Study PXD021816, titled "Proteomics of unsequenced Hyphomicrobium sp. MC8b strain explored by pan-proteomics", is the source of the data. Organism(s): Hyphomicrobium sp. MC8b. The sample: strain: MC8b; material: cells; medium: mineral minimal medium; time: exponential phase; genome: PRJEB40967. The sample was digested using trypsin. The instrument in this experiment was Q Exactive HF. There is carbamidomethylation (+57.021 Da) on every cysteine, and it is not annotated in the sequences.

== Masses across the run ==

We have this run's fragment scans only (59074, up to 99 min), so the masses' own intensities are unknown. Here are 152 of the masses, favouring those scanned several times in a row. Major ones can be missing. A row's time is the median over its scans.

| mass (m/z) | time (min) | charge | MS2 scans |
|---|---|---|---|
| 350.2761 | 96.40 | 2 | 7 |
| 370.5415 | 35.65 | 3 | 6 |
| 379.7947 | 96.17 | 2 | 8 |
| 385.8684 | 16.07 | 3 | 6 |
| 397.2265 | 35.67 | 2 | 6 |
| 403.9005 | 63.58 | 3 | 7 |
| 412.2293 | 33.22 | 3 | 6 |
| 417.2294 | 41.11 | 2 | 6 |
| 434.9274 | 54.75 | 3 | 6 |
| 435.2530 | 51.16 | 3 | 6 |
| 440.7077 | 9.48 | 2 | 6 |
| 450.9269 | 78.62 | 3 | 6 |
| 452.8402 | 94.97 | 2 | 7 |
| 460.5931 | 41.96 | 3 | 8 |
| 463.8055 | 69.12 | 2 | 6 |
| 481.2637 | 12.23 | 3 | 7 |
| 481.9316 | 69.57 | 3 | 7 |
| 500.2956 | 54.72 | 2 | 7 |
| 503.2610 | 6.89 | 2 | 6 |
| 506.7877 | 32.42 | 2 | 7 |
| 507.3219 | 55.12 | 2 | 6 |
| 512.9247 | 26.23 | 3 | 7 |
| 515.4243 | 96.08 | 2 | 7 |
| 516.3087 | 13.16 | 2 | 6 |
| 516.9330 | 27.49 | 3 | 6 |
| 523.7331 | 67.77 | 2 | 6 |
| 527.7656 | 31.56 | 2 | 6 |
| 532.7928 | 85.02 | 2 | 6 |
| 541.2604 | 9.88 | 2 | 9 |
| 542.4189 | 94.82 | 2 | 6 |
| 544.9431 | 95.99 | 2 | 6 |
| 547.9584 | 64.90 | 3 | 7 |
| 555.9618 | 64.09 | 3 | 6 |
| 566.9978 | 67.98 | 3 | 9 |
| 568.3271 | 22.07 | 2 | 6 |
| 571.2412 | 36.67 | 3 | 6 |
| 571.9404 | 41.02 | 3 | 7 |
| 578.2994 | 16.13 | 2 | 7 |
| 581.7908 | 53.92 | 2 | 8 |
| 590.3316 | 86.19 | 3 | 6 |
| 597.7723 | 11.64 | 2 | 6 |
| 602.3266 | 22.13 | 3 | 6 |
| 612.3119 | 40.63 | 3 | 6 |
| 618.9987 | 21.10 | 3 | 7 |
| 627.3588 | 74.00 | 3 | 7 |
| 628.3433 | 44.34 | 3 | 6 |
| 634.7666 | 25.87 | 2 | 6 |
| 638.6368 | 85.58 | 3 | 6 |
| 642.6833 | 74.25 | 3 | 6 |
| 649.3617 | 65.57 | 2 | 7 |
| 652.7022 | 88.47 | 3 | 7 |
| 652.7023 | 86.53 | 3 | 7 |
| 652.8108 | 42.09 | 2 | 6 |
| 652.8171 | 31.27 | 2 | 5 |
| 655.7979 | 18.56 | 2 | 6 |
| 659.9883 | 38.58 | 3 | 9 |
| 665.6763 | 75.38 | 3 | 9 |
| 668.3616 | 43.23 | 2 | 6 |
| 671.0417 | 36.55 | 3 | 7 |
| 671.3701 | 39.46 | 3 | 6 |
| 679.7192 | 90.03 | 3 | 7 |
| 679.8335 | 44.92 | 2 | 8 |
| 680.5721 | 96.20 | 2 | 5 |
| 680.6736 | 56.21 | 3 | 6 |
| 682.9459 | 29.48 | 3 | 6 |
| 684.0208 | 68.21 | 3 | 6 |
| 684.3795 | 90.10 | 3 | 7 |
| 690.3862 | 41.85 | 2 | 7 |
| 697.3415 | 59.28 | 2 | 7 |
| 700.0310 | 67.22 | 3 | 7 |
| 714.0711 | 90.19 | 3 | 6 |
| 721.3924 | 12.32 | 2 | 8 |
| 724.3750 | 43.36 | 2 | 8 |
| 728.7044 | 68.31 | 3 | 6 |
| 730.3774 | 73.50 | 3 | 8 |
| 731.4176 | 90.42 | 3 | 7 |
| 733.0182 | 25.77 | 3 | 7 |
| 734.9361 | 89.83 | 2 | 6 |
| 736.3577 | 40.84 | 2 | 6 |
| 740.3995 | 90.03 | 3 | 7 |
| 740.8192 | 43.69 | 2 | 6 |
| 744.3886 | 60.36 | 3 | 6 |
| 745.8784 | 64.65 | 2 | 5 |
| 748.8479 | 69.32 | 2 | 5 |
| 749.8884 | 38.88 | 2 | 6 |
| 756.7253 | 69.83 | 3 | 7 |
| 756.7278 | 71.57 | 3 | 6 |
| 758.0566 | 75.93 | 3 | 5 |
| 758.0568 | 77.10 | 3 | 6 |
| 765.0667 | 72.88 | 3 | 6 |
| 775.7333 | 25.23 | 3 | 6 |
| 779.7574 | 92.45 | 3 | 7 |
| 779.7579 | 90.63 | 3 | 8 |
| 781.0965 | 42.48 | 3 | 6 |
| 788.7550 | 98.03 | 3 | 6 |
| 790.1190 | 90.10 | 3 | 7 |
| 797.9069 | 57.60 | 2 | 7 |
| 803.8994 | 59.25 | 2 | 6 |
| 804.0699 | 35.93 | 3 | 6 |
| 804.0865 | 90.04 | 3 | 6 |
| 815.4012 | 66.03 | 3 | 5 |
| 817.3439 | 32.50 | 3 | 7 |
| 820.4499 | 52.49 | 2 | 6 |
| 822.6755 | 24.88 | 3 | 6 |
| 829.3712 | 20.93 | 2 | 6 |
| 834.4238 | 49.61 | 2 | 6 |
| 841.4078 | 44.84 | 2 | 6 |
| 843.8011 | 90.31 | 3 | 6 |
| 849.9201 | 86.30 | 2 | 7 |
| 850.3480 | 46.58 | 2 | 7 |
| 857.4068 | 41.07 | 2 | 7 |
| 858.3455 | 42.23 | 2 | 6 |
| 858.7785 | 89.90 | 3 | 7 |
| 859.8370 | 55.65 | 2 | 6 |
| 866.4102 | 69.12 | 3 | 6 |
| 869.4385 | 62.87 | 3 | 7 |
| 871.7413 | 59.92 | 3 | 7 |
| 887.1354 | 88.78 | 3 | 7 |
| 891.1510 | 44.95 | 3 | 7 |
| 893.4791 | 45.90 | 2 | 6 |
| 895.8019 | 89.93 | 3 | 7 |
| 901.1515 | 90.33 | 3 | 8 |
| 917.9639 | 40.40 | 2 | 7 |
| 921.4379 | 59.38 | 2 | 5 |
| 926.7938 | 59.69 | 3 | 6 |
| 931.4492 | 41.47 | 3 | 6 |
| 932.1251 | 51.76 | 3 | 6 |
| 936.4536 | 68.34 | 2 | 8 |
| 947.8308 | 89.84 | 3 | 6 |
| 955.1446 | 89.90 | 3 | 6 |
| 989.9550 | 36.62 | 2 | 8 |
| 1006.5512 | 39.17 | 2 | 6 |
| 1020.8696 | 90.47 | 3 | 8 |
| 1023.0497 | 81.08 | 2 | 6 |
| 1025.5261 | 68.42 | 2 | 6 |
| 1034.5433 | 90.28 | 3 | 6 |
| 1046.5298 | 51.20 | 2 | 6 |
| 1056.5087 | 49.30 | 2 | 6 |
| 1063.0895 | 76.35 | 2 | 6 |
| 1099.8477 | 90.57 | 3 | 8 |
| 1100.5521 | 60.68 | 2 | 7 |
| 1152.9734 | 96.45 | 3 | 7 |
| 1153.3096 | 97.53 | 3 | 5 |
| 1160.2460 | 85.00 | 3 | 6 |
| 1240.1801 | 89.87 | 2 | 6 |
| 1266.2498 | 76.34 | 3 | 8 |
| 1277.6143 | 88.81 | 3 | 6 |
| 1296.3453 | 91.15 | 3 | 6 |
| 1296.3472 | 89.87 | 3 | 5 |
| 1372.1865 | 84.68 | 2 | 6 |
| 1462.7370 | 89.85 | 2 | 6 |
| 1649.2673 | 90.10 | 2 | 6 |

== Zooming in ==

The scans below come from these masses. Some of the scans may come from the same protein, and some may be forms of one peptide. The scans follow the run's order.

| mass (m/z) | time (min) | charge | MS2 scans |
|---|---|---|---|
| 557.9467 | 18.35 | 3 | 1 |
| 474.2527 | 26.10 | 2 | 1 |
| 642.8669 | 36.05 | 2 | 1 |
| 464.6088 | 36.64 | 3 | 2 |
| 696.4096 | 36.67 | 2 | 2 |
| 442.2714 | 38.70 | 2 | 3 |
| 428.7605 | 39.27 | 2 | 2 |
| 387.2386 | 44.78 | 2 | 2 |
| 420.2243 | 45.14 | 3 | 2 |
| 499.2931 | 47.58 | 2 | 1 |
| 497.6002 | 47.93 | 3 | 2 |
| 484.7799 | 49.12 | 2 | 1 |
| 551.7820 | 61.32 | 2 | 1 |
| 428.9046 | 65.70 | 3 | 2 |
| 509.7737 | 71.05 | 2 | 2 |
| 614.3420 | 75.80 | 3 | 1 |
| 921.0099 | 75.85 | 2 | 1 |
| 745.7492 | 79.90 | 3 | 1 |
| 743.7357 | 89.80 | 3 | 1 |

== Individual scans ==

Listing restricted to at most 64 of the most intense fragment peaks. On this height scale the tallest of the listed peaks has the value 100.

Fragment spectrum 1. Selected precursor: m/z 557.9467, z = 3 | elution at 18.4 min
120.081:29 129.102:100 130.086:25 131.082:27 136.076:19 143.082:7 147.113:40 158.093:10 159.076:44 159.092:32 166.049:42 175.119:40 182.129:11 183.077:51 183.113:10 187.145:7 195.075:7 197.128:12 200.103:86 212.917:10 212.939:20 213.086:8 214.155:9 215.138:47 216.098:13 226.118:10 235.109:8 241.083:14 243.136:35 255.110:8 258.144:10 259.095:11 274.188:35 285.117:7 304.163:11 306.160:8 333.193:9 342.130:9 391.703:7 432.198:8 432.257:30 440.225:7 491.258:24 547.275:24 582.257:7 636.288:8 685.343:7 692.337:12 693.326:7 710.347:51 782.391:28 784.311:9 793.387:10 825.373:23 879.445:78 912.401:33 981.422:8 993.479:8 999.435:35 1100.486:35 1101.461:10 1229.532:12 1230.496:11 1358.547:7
Interpretation: TGGSTFKNPPGHSAWK (high, 99%)
Source protein: a variant or close relative of UDP-N-acetylenolpyruvoylglucosamine reductase (murB, A0A1I7MU03, Hyphomicrobium facile)
Fragment annotation:
120.081  imm. F
129.102  y1-H2O
130.086  y1-NH3
131.082  a2
147.113  y1
159.076  b2
159.092  imm. W
216.098  b3
285.117  b4-H2O
333.193  y2
391.703  y7++
440.225  y8++
491.258  y4
636.288  internal PGHSAW
685.343  y6
782.391  y7
793.387  b8
879.445  y8
993.479  y9
Likely also present: AQIEETSSDYDREK, 3+, precursor 557.59. Ions: b2 200.103, y3 432.257, y5 710.347, y6 825.373, y7 912.401, y8 999.435, y9 1100.486, y10 1229.532

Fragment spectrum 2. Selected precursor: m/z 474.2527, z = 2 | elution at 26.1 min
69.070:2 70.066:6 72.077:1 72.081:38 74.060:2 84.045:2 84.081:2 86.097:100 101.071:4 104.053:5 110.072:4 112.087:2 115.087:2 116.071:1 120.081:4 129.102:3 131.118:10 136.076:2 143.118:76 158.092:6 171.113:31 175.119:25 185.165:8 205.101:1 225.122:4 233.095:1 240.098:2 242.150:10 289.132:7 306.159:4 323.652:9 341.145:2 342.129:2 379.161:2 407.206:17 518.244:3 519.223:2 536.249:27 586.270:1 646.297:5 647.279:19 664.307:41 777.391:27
Interpretation: AVIQETMR (high, 99%)
Source protein: Cytochrome P450 (HYPDE_37808, N0B876, Hyphomicrobium denitrificans)
Fragment annotation:
72.081  imm. V
74.060  imm. T
84.045  imm. E-H2O
86.097  imm. L/I
101.071  imm. Q
104.053  imm. M
112.087  imm. R-NH3
143.118  a2
158.092  y1-NH3
171.113  b2
175.119  y1
205.101  internal TM-CO
233.095  internal TM
242.150  internal IQ
289.132  y2-NH3
306.159  y2
323.652  y5-H2O++
407.206  y3
518.244  y4-H2O
519.223  y4-NH3
536.249  y4
646.297  y5-H2O
647.279  y5-NH3
664.307  y5
777.391  y6

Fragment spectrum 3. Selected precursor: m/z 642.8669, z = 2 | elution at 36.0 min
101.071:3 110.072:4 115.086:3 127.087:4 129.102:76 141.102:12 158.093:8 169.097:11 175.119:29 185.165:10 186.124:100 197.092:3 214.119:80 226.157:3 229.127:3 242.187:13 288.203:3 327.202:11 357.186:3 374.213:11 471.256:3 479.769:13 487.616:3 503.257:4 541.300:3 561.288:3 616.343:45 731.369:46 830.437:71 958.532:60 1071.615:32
Interpretation: NVVKVEIEQAR (fairly high, 85%)
Source protein: NAD kinase (nadK, N0B799, Hyphomicrobium denitrificans)
Fragment annotation:
101.071  imm. Q
158.093  y1-NH3
175.119  y1
186.124  a2
197.092  b2-NH3
214.119  b2
229.127  y2-NH3
357.186  y3-NH3
374.213  y3
503.257  y4
616.343  y5
1071.615  y9

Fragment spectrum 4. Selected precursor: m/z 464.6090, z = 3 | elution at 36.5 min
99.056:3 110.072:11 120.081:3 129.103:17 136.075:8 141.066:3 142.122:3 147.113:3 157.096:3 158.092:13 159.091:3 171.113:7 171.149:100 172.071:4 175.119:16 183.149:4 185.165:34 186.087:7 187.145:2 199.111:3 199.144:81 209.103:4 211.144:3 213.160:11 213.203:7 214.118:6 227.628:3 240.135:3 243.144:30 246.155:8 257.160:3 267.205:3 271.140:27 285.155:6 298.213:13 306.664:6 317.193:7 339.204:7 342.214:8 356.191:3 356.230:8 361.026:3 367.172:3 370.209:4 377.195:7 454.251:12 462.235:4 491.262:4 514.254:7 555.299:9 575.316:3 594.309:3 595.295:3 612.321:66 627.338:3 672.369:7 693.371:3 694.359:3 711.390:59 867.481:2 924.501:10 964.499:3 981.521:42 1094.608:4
Interpretation: VVVLGGGVVGTHAAR (high, 99%)
Source protein: Alanine dehydrogenase (HYPDE_32958, N0B419, Hyphomicrobium denitrificans)
Fragment annotation:
110.072  imm. H
129.103  internal GV-CO
157.096  internal GV
158.092  y1-NH3
171.113  internal LG
171.149  a2
172.071  internal GGG
175.119  y1
185.165  internal VL-CO
199.144  b2
209.103  internal HA
213.160  internal VL
214.118  internal GGV
227.628  y4++
246.155  y2
271.140  internal GGGV
285.155  internal LGGG
298.213  b3
306.664  y6++
317.193  y3
367.172  internal GTHA
454.251  y4
491.262  y11++
555.299  y5
594.309  y6-H2O
595.295  y6-NH3
612.321  y6
693.371  y7-H2O
694.359  y7-NH3
711.390  y7
867.481  y9
924.501  y10
964.499  y11-NH3
981.521  y11
1094.608  y12

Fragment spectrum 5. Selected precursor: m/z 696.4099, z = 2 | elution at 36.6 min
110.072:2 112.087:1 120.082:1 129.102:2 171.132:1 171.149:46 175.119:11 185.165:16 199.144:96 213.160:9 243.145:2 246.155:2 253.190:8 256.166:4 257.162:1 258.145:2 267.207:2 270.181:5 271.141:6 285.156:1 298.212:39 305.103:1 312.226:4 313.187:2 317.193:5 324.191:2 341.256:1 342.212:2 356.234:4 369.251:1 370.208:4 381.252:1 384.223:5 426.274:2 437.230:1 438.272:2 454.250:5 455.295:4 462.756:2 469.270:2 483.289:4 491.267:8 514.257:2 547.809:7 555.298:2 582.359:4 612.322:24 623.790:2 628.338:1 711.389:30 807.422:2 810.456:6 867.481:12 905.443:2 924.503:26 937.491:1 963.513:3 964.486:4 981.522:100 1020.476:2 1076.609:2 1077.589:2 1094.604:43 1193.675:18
The same neutral mass as scan 4, at another charge and at about the same time. Recurring here: that scan's y5, y6, y7, y9, y10, y11, y11++ and y12.
Interpretation: VVVLGGGVVGTHAAR (high, 99%)
Source protein: Alanine dehydrogenase (HYPDE_32958, N0B419, Hyphomicrobium denitrificans)
Fragment annotation:
110.072  imm. H
112.087  imm. R-NH3
171.149  a2
175.119  y1
185.165  internal VL-CO
199.144  b2
213.160  internal VL
246.155  y2
256.166  internal GVV
258.145  internal VGT
270.181  internal VLG
271.141  internal GGGV
285.156  internal LGGG
298.212  b3
312.226  internal VVL
313.187  internal GGVV
317.193  y3
369.251  internal VVLG
437.230  y4-NH3
454.250  y4
462.756  y10++
491.267  y11++
547.809  y12++
555.298  y5
582.359  b7
612.322  y6
711.389  y7
810.456  y8
867.481  y9
924.503  y10
963.513  y11-H2O
964.486  y11-NH3
981.522  y11
1076.609  y12-H2O
1077.589  y12-NH3
1094.604  y12
1193.675  y13

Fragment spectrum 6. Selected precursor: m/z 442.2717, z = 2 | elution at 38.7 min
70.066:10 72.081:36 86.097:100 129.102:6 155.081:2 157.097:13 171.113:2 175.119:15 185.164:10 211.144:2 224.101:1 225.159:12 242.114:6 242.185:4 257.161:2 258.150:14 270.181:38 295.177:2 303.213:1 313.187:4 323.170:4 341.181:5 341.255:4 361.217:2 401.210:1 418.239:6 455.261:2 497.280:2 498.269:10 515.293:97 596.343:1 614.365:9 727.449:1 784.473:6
Interpretation: VGLVPGSVR (high, 99%)
Source protein: Alanine dehydrogenase (HYPDE_32958, N0B419, Hyphomicrobium denitrificans)
Fragment annotation:
70.066  imm. P
72.081  imm. V
86.097  imm. L/I
129.102  a2
155.081  internal PG
157.097  b2
171.113  internal GL
175.119  y1
224.101  internal PGS-H2O
242.114  internal PGS
242.185  a3
257.161  y2-NH3
258.150  y5++
270.181  b3
341.181  internal VPGS
361.217  y3
401.210  y4-NH3
418.239  y4
497.280  y5-H2O
498.269  y5-NH3
515.293  y5
596.343  y6-H2O
614.365  y6
727.449  y7
784.473  y8

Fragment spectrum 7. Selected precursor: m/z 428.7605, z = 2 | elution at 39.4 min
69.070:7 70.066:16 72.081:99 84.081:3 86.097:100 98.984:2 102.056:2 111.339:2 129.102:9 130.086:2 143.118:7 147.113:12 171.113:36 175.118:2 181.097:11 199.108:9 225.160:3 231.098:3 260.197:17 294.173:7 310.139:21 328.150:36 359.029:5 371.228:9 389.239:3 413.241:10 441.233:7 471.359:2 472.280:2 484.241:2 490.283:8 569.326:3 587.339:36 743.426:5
Interpretation: IGVPTEIK (high, 99%)
Source protein: Alanine dehydrogenase (HYPDE_32958, N0B419, Hyphomicrobium denitrificans)
Fragment annotation:
70.066  imm. P
72.081  imm. V
84.081  imm. K-NH3
86.097  imm. L/I
102.056  imm. E
129.102  y1-H2O
130.086  y1-NH3
143.118  a2
147.113  y1
171.113  b2
181.097  internal PT-H2O
199.108  internal PT
231.098  internal TE
260.197  y2
294.173  y5++
310.139  internal PTE-H2O
328.150  internal PTE
371.228  y3-H2O
389.239  y3
441.233  internal PTEI
472.280  y4-H2O
490.283  y4
569.326  y5-H2O
587.339  y5
743.426  y7

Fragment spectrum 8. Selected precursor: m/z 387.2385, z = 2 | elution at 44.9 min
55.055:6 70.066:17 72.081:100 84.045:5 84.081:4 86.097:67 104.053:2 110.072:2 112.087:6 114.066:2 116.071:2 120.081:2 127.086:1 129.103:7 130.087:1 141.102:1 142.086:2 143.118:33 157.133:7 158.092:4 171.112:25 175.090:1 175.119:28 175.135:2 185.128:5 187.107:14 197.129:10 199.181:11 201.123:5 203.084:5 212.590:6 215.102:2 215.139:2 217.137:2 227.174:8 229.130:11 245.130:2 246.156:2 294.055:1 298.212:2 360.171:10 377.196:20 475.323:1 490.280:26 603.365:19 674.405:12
Interpretation: LGIPFAR (low, 50%)
Source protein: Glycosyltransferase, GT2 family (SAMN04488557_4109, A0A1I7NWV8, Hyphomicrobium facile), if the peptide is right
Fragment annotation:
70.066  imm. P
86.097  imm. L/I
112.087  imm. R-NH3
120.081  imm. F
143.118  a2
158.092  y1-NH3
171.112  b2
175.119  y1
229.130  y2-NH3
245.130  internal PF
246.156  y2
490.280  y4
603.365  y5

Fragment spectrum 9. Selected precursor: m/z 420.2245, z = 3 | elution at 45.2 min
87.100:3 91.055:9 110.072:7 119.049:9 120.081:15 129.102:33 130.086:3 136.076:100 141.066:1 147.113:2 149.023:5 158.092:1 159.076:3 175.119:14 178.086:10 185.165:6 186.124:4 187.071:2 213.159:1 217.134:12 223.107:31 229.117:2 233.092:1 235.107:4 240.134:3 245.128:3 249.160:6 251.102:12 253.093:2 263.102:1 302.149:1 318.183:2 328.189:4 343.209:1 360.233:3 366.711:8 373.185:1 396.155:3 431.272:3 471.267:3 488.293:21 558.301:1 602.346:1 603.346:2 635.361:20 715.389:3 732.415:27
Interpretation: YSYIPFGAGKR (high, 99%)
Source protein: a variant or close relative of Cytochrome P450 (HYPDE_37808, N0B876, Hyphomicrobium denitrificans)
Fragment annotation:
120.081  imm. F
136.076  imm. Y
158.092  y1-NH3
175.119  y1
186.124  internal GK
217.134  internal PF-CO
223.107  a2
233.092  b2-H2O
245.128  internal PF
251.102  b2
302.149  internal PFG
318.183  y6++
343.209  y3-NH3
360.233  y3
366.711  y7++
373.185  internal PFGA
396.155  b3-H2O
431.272  y4
471.267  y5-NH3
488.293  y5
558.301  internal PFGAGK
635.361  y6
715.389  y7-NH3
732.415  y7

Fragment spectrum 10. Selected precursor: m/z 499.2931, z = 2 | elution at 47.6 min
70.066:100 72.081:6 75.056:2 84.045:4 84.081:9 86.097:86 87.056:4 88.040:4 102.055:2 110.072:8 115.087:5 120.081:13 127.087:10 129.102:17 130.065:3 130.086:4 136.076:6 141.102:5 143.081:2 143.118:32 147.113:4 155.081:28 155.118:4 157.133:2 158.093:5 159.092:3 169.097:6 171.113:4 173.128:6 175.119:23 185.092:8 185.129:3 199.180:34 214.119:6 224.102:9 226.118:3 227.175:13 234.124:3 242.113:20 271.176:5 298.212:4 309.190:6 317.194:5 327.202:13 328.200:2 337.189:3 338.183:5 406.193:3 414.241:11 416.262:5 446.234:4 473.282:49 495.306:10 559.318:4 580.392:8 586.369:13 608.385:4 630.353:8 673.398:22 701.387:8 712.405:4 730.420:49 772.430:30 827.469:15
Interpretation: GIPGSIGGALR (high, 99%)
Source protein: UDP-N-acetylenolpyruvoylglucosamine reductase (murB, A0A1I7MU03, Hyphomicrobium facile)
Fragment annotation:
70.066  imm. P
86.097  imm. L/I
127.087  internal PG-CO
143.118  a2
155.081  internal PG
157.133  internal AL-CO
158.093  y1-NH3
171.113  b2
175.119  y1
185.129  internal AL
224.102  internal PGS-H2O
242.113  internal PGS
271.176  y2-NH3
328.200  y7-H2O++
414.241  y9++
416.262  y4
473.282  y5
586.369  y6
673.398  y7
712.405  y8-H2O
730.420  y8
827.469  y9

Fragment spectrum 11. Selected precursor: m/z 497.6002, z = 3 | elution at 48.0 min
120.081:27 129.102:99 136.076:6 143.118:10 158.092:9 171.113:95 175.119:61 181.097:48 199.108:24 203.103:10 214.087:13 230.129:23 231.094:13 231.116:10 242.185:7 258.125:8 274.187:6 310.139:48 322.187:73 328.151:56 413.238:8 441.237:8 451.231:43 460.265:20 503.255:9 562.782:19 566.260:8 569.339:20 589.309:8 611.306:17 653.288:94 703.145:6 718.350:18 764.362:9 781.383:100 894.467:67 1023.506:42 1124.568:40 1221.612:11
Relative to scan 7, the neutral mass is about 634.27 Da heavier. Recurring here: scan 7's b2. Moved by the same mass: that scan's y1 to 781.383 (y6 here), y2 to 894.467 (y7 here), y3 to 1023.506 (y8 here), y4 to 1124.568 (y9 here), y5 to 1221.612 (y10 here).
Interpretation: IGVPTEIKSDEFR (high, 99%)
Source protein: Alanine dehydrogenase (HYPDE_32958, N0B419, Hyphomicrobium denitrificans)
Fragment annotation:
120.081  imm. F
143.118  a2
158.092  y1-NH3
171.113  b2
175.119  y1
181.097  internal PT-H2O
199.108  internal PT
242.185  a3
310.139  internal PTE-H2O
322.187  y2
328.151  internal PTE
441.237  internal PTEI
451.231  y3
503.255  y8-H2O++
562.782  y9++
566.260  y4
611.306  y10++
653.288  y5
764.362  y6-NH3
781.383  y6
894.467  y7
1023.506  y8
1124.568  y9
1221.612  y10

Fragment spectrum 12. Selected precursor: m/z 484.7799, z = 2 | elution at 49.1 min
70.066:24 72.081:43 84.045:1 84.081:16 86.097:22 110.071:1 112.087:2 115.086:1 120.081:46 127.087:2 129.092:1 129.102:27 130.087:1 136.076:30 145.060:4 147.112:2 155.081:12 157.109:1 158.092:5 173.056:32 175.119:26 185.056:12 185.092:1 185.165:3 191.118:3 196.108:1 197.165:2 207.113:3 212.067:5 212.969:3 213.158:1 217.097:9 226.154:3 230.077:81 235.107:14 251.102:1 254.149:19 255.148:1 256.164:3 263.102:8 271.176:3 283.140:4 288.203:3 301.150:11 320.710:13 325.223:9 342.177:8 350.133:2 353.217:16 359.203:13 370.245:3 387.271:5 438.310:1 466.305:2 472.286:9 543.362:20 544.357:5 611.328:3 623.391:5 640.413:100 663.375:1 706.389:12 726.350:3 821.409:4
Interpretation: DGGVPGVVIR (high, 99%)
Source protein: UDP-N-acetylenolpyruvoylglucosamine reductase (murB, A0A1I7MU03, Hyphomicrobium facile)
Fragment annotation:
70.066  imm. P
72.081  imm. V
86.097  imm. L/I
112.087  imm. R-NH3
127.087  internal PG-CO
145.060  a2
155.081  internal PG
157.109  y1-H2O
158.092  y1-NH3
173.056  b2
175.119  y1
185.165  internal VI-CO
212.067  b3-H2O
213.158  internal VI
230.077  b3
254.149  internal GVP
256.164  internal GVV
271.176  y2-NH3
288.203  y2
320.710  y6++
353.217  internal VPGV
370.245  y7++
387.271  y3
466.305  internal PGVVI
543.362  y5
623.391  y6-NH3
640.413  y6

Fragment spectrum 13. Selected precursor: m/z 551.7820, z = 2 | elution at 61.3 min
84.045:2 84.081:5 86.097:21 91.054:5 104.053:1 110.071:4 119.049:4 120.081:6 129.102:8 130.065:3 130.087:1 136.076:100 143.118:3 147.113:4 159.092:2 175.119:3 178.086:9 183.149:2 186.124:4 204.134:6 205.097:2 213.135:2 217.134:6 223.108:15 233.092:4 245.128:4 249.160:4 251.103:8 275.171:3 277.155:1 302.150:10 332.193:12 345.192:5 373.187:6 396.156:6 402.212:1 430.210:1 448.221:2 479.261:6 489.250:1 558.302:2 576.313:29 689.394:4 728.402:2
Against scan 9, the neutral mass is about 156.10 Da lighter. Shared peaks include that scan's b2. Shifted by that mass: scan 9's y3 to 204.134 (y2 here), y4 to 275.171 (y3 here), y5 to 332.193 (y4 here), y6 to 479.261 (y5 here), y7 to 576.313 (y6 here).
Interpretation: YSYIPFGAGK (high, 99%)
Source protein: a variant or close relative of Cytochrome P450 (HYPDE_37808, N0B876, Hyphomicrobium denitrificans)
Fragment annotation:
84.081  imm. K-NH3
86.097  imm. L/I
120.081  imm. F
129.102  y1-H2O
130.087  y1-NH3
136.076  imm. Y
147.113  y1
186.124  y2-H2O
204.134  y2
205.097  internal FG
217.134  internal PF-CO
223.108  a2
233.092  b2-H2O
245.128  internal PF
249.160  internal YI-CO
251.103  b2
275.171  y3
277.155  internal YI
302.150  internal PFG
332.193  y4
373.187  internal PFGA
396.156  b3-H2O
430.210  internal PFGAG
479.261  y5
576.313  y6
689.394  y7

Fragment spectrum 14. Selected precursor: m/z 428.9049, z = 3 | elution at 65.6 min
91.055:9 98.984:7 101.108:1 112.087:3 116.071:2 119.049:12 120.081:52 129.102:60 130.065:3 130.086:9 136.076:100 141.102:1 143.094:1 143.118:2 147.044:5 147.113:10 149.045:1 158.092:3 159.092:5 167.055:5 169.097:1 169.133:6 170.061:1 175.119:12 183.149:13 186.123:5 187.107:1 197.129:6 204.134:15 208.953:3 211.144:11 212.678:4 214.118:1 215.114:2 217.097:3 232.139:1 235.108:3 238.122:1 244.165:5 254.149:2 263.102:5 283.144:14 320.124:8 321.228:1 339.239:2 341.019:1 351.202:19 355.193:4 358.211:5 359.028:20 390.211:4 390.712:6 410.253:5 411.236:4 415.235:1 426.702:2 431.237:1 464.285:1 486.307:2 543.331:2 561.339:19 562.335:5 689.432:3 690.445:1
Interpretation: YFDGLKPIFGK (high, 98%)
Source protein: a variant or close relative of Cytochrome P450 (HYPDE_37808, N0B876, Hyphomicrobium denitrificans)
Fragment annotation:
101.108  imm. K
120.081  imm. F
129.102  y1-H2O
130.086  y1-NH3
136.076  imm. Y
147.113  y1
183.149  internal PI-CO
186.123  y2-H2O
187.107  y2-NH3
204.134  y2
211.144  internal PI
235.108  internal FD-CO
263.102  internal FD
283.144  a2
320.124  internal FDG
339.239  internal LKP
351.202  y3
358.211  internal PIF
415.235  internal PIFG
464.285  y4
486.307  internal KPIF
561.339  y5
689.432  y6

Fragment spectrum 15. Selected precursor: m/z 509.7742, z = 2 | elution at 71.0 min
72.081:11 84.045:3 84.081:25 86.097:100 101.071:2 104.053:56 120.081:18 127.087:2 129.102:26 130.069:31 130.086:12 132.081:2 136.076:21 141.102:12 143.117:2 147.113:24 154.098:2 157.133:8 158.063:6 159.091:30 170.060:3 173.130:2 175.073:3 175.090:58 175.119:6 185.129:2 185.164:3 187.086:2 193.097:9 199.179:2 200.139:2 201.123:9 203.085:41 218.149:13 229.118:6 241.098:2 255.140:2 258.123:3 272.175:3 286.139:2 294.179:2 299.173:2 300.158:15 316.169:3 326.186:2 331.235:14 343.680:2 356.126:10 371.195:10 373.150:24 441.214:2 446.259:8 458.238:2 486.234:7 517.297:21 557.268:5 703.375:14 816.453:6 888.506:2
Interpretation: MALWADLAK (high, 99%)
Source protein: Cytochrome P450 (HYPDE_37808, N0B876, Hyphomicrobium denitrificans)
Fragment annotation:
84.081  imm. K-NH3
86.097  imm. L/I
104.053  imm. M
129.102  y1-H2O
130.086  y1-NH3
147.113  y1
157.133  internal AL-CO
159.091  imm. W
175.090  a2
185.129  internal AL
200.139  y2-H2O
201.123  y2-NH3
203.085  b2
218.149  y2
229.118  internal DL
258.123  internal WA
316.169  b3
331.235  y3
343.680  y6-NH3++
371.195  internal ADLA
373.150  internal WAD
446.259  y4
486.234  internal LWAD
517.297  y5
703.375  y6
816.453  y7

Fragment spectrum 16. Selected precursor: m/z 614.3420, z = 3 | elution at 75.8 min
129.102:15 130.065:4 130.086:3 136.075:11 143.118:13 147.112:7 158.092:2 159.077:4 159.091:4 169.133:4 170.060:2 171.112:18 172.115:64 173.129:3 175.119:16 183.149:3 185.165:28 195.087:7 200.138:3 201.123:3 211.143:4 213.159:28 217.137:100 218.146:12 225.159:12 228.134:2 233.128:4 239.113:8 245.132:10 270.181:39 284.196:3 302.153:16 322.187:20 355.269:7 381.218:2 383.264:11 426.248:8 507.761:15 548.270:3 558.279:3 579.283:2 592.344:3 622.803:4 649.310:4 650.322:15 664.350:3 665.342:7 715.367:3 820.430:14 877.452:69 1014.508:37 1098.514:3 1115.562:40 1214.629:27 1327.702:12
Interpretation: MIGLVIVTHGGLAQEFR (high, 99%)
Source protein: PTS system, mannose-specific IIA component (SAMN04488557_0406, A0A1I7MV46, Hyphomicrobium facile)
Fragment annotation:
143.118  internal IG-CO
158.092  y1-NH3
171.112  internal IG
173.129  internal VT-CO
175.119  y1
185.165  internal LV-CO
195.087  internal HG
201.123  internal VT
213.159  internal LV
217.137  a2
228.134  internal GGL
239.113  internal TH
245.132  b2
270.181  internal GLV
284.196  internal IGL
302.153  b3
322.187  y2
383.264  internal IGLV
507.761  y9++
558.279  y10++
579.283  y4
650.322  y5
664.350  y12++
820.430  y7
877.452  y8
1014.508  y9
1098.514  y10-NH3
1115.562  y10
1214.629  y11
1327.702  y12

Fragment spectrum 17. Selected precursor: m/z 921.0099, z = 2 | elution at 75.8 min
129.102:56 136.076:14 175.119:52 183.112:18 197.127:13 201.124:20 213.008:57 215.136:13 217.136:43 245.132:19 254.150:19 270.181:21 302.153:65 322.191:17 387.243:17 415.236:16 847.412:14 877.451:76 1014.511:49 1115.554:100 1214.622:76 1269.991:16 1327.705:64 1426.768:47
Same neutral mass as scan 16, at another charge and at about the same time. Shared peaks include that scan's b3, y1, y2, y8, y9, y10, y11 and y12.
Interpretation: MIGLVIVTHGGLAQEFR (high, 99%)
Source protein: PTS system, mannose-specific IIA component (SAMN04488557_0406, A0A1I7MV46, Hyphomicrobium facile)
Fragment annotation:
175.119  y1
183.112  internal VT-H2O
201.124  internal VT
217.136  a2
245.132  b2
270.181  internal GLV
302.153  b3
322.191  y2
387.243  a4
415.236  b4
877.451  y8
1014.511  y9
1115.554  y10
1214.622  y11
1327.705  y12
1426.768  y13

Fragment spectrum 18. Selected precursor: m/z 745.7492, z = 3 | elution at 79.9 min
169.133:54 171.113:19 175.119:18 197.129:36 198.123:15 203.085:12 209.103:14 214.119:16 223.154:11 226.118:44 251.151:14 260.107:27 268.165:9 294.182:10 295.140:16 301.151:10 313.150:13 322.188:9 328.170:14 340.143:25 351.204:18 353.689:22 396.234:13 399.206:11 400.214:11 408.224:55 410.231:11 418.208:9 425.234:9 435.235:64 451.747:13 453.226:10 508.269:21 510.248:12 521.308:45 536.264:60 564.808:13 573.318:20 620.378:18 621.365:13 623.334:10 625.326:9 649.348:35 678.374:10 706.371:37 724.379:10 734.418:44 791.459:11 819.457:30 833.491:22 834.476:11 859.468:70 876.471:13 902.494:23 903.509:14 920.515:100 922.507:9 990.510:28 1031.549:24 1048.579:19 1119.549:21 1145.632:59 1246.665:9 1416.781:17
Interpretation: GIPVMAHIGLTPQSVNVLGGFK (high, 99%)
Source protein: 3-methyl-2-oxobutanoate hydroxymethyltransferase (panB, A0A1I7NJC1, Hyphomicrobium facile)
Fragment annotation:
169.133  internal PV-CO
171.113  b2
197.129  internal PV
198.123  internal PQ-CO
203.085  internal MA
209.103  internal AH
214.119  internal VN
223.154  internal HI-CO
226.118  internal PQ
251.151  internal HI
268.165  b3
294.182  y2
295.140  internal PQS-H2O
301.151  internal SVN
313.150  internal PQS
322.188  internal AHI
328.170  internal PVM
340.143  internal MAH
351.204  y3
353.689  b7++
399.206  internal PVMA
408.224  y4
410.231  b8++
453.226  internal MAHI
521.308  y5
536.264  internal PVMAH
564.808  y11-NH3++
573.318  y11++
620.378  y6
625.326  internal PQSVNV
649.348  internal PVMAHI
678.374  a7
706.371  b7
734.418  y7
791.459  a8
819.457  b8
833.491  y8
876.471  b9
920.515  y9
1031.549  y10-NH3
1048.579  y10
1145.632  y11
1246.665  y12
1416.781  y14

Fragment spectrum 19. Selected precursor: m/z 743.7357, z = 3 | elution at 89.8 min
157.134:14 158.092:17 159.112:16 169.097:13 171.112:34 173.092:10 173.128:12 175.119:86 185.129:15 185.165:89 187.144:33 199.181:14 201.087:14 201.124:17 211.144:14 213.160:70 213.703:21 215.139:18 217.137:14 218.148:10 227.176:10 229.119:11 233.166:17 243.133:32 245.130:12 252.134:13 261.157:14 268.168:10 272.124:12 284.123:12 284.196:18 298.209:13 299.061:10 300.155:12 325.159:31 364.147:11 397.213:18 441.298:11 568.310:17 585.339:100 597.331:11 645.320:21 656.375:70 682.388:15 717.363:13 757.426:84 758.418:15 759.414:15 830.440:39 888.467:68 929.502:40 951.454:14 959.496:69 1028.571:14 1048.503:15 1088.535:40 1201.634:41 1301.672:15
Interpretation: LVAEAGAFAVVLEAMTAPLAER (high, 99%)
Source protein: 3-methyl-2-oxobutanoate hydroxymethyltransferase (panB, A0A1I7NJC1, Hyphomicrobium facile)
Fragment annotation:
157.134  internal LA-CO
158.092  y1-NH3
169.097  internal AP
171.112  internal VA
173.092  internal TA
175.119  y1
185.129  internal LA
185.165  a2
201.087  internal AE
211.144  internal PL
213.160  b2
215.139  internal LE-CO
243.133  internal LE
272.124  internal AEA
284.196  b3
300.155  internal VAE
568.310  y5-NH3
585.339  y5
656.375  y6
757.426  y7
759.414  b8
830.440  b9
888.467  y8
929.502  b10
959.496  y9
1028.571  b11
1088.535  y10
1201.634  y11

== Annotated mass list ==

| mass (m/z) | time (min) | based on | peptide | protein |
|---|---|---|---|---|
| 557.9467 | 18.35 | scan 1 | TGGSTFKNPPGHSAWK | a variant or close relative of murB |
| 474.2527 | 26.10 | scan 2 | AVIQETMR | Cytochrome P450 (N0B876) |
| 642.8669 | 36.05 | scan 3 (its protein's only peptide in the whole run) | NVVKVEIEQAR | nadK (rests on one peptide) |
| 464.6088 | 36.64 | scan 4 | VVVLGGGVVGTHAAR | Alanine dehydrogenase (N0B419) |
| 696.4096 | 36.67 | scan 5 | VVVLGGGVVGTHAAR | Alanine dehydrogenase (N0B419) |
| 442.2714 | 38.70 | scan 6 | VGLVPGSVR | Alanine dehydrogenase (N0B419) |
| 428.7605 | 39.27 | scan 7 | IGVPTEIK | Alanine dehydrogenase (N0B419) |
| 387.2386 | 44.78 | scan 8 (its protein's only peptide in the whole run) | LGIPFAR (uncertain) | Glycosyltransferase, GT2 family (A0A1I7NWV8), if the peptide is right (rests on one peptide) |
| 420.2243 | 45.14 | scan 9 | YSYIPFGAGKR | a variant or close relative of Cytochrome P450 (N0B876) |
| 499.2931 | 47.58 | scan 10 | GIPGSIGGALR | murB |
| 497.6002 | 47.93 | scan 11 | IGVPTEIKSDEFR | Alanine dehydrogenase (N0B419) |
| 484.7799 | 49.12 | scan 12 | DGGVPGVVIR | murB |
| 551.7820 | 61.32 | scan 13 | YSYIPFGAGK | a variant or close relative of Cytochrome P450 (N0B876) |
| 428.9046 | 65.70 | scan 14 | YFDGLKPIFGK | a variant or close relative of Cytochrome P450 (N0B876) |
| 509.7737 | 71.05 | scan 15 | MALWADLAK | Cytochrome P450 (N0B876) |
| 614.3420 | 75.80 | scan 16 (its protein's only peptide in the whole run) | MIGLVIVTHGGLAQEFR | PTS system, mannose-specific IIA component (A0A1I7MV46) (rests on one peptide) |
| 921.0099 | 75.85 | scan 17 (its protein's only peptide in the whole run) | MIGLVIVTHGGLAQEFR | PTS system, mannose-specific IIA component (A0A1I7MV46) (rests on one peptide) |
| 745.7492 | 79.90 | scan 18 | GIPVMAHIGLTPQSVNVLGGFK | panB |
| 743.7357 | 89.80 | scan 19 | LVAEAGAFAVVLEAMTAPLAER | panB |

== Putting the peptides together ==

- Scans 1, 10 and 12: 3 peptides of UDP-N-acetylenolpyruvoylglucosamine reductase (murB, A0A1I7MU03, Hyphomicrobium facile) or of its close relatives.
- Scans 2, 9, 13, 14 and 15: 5 peptides of Cytochrome P450 (HYPDE_37808, N0B876, Hyphomicrobium denitrificans) or of its close relatives.
- Scans 4, 5, 6, 7 and 11: 4 peptides of Alanine dehydrogenase (HYPDE_32958, N0B419, Hyphomicrobium denitrificans). These scans cover residues 3-24 and 171-185 of its 374 residues.
- Scans 18 and 19: 2 peptides of 3-methyl-2-oxobutanoate hydroxymethyltransferase (panB, A0A1I7NJC1, Hyphomicrobium facile). These scans cover residues 136-157 and 175-196 of its 293 residues.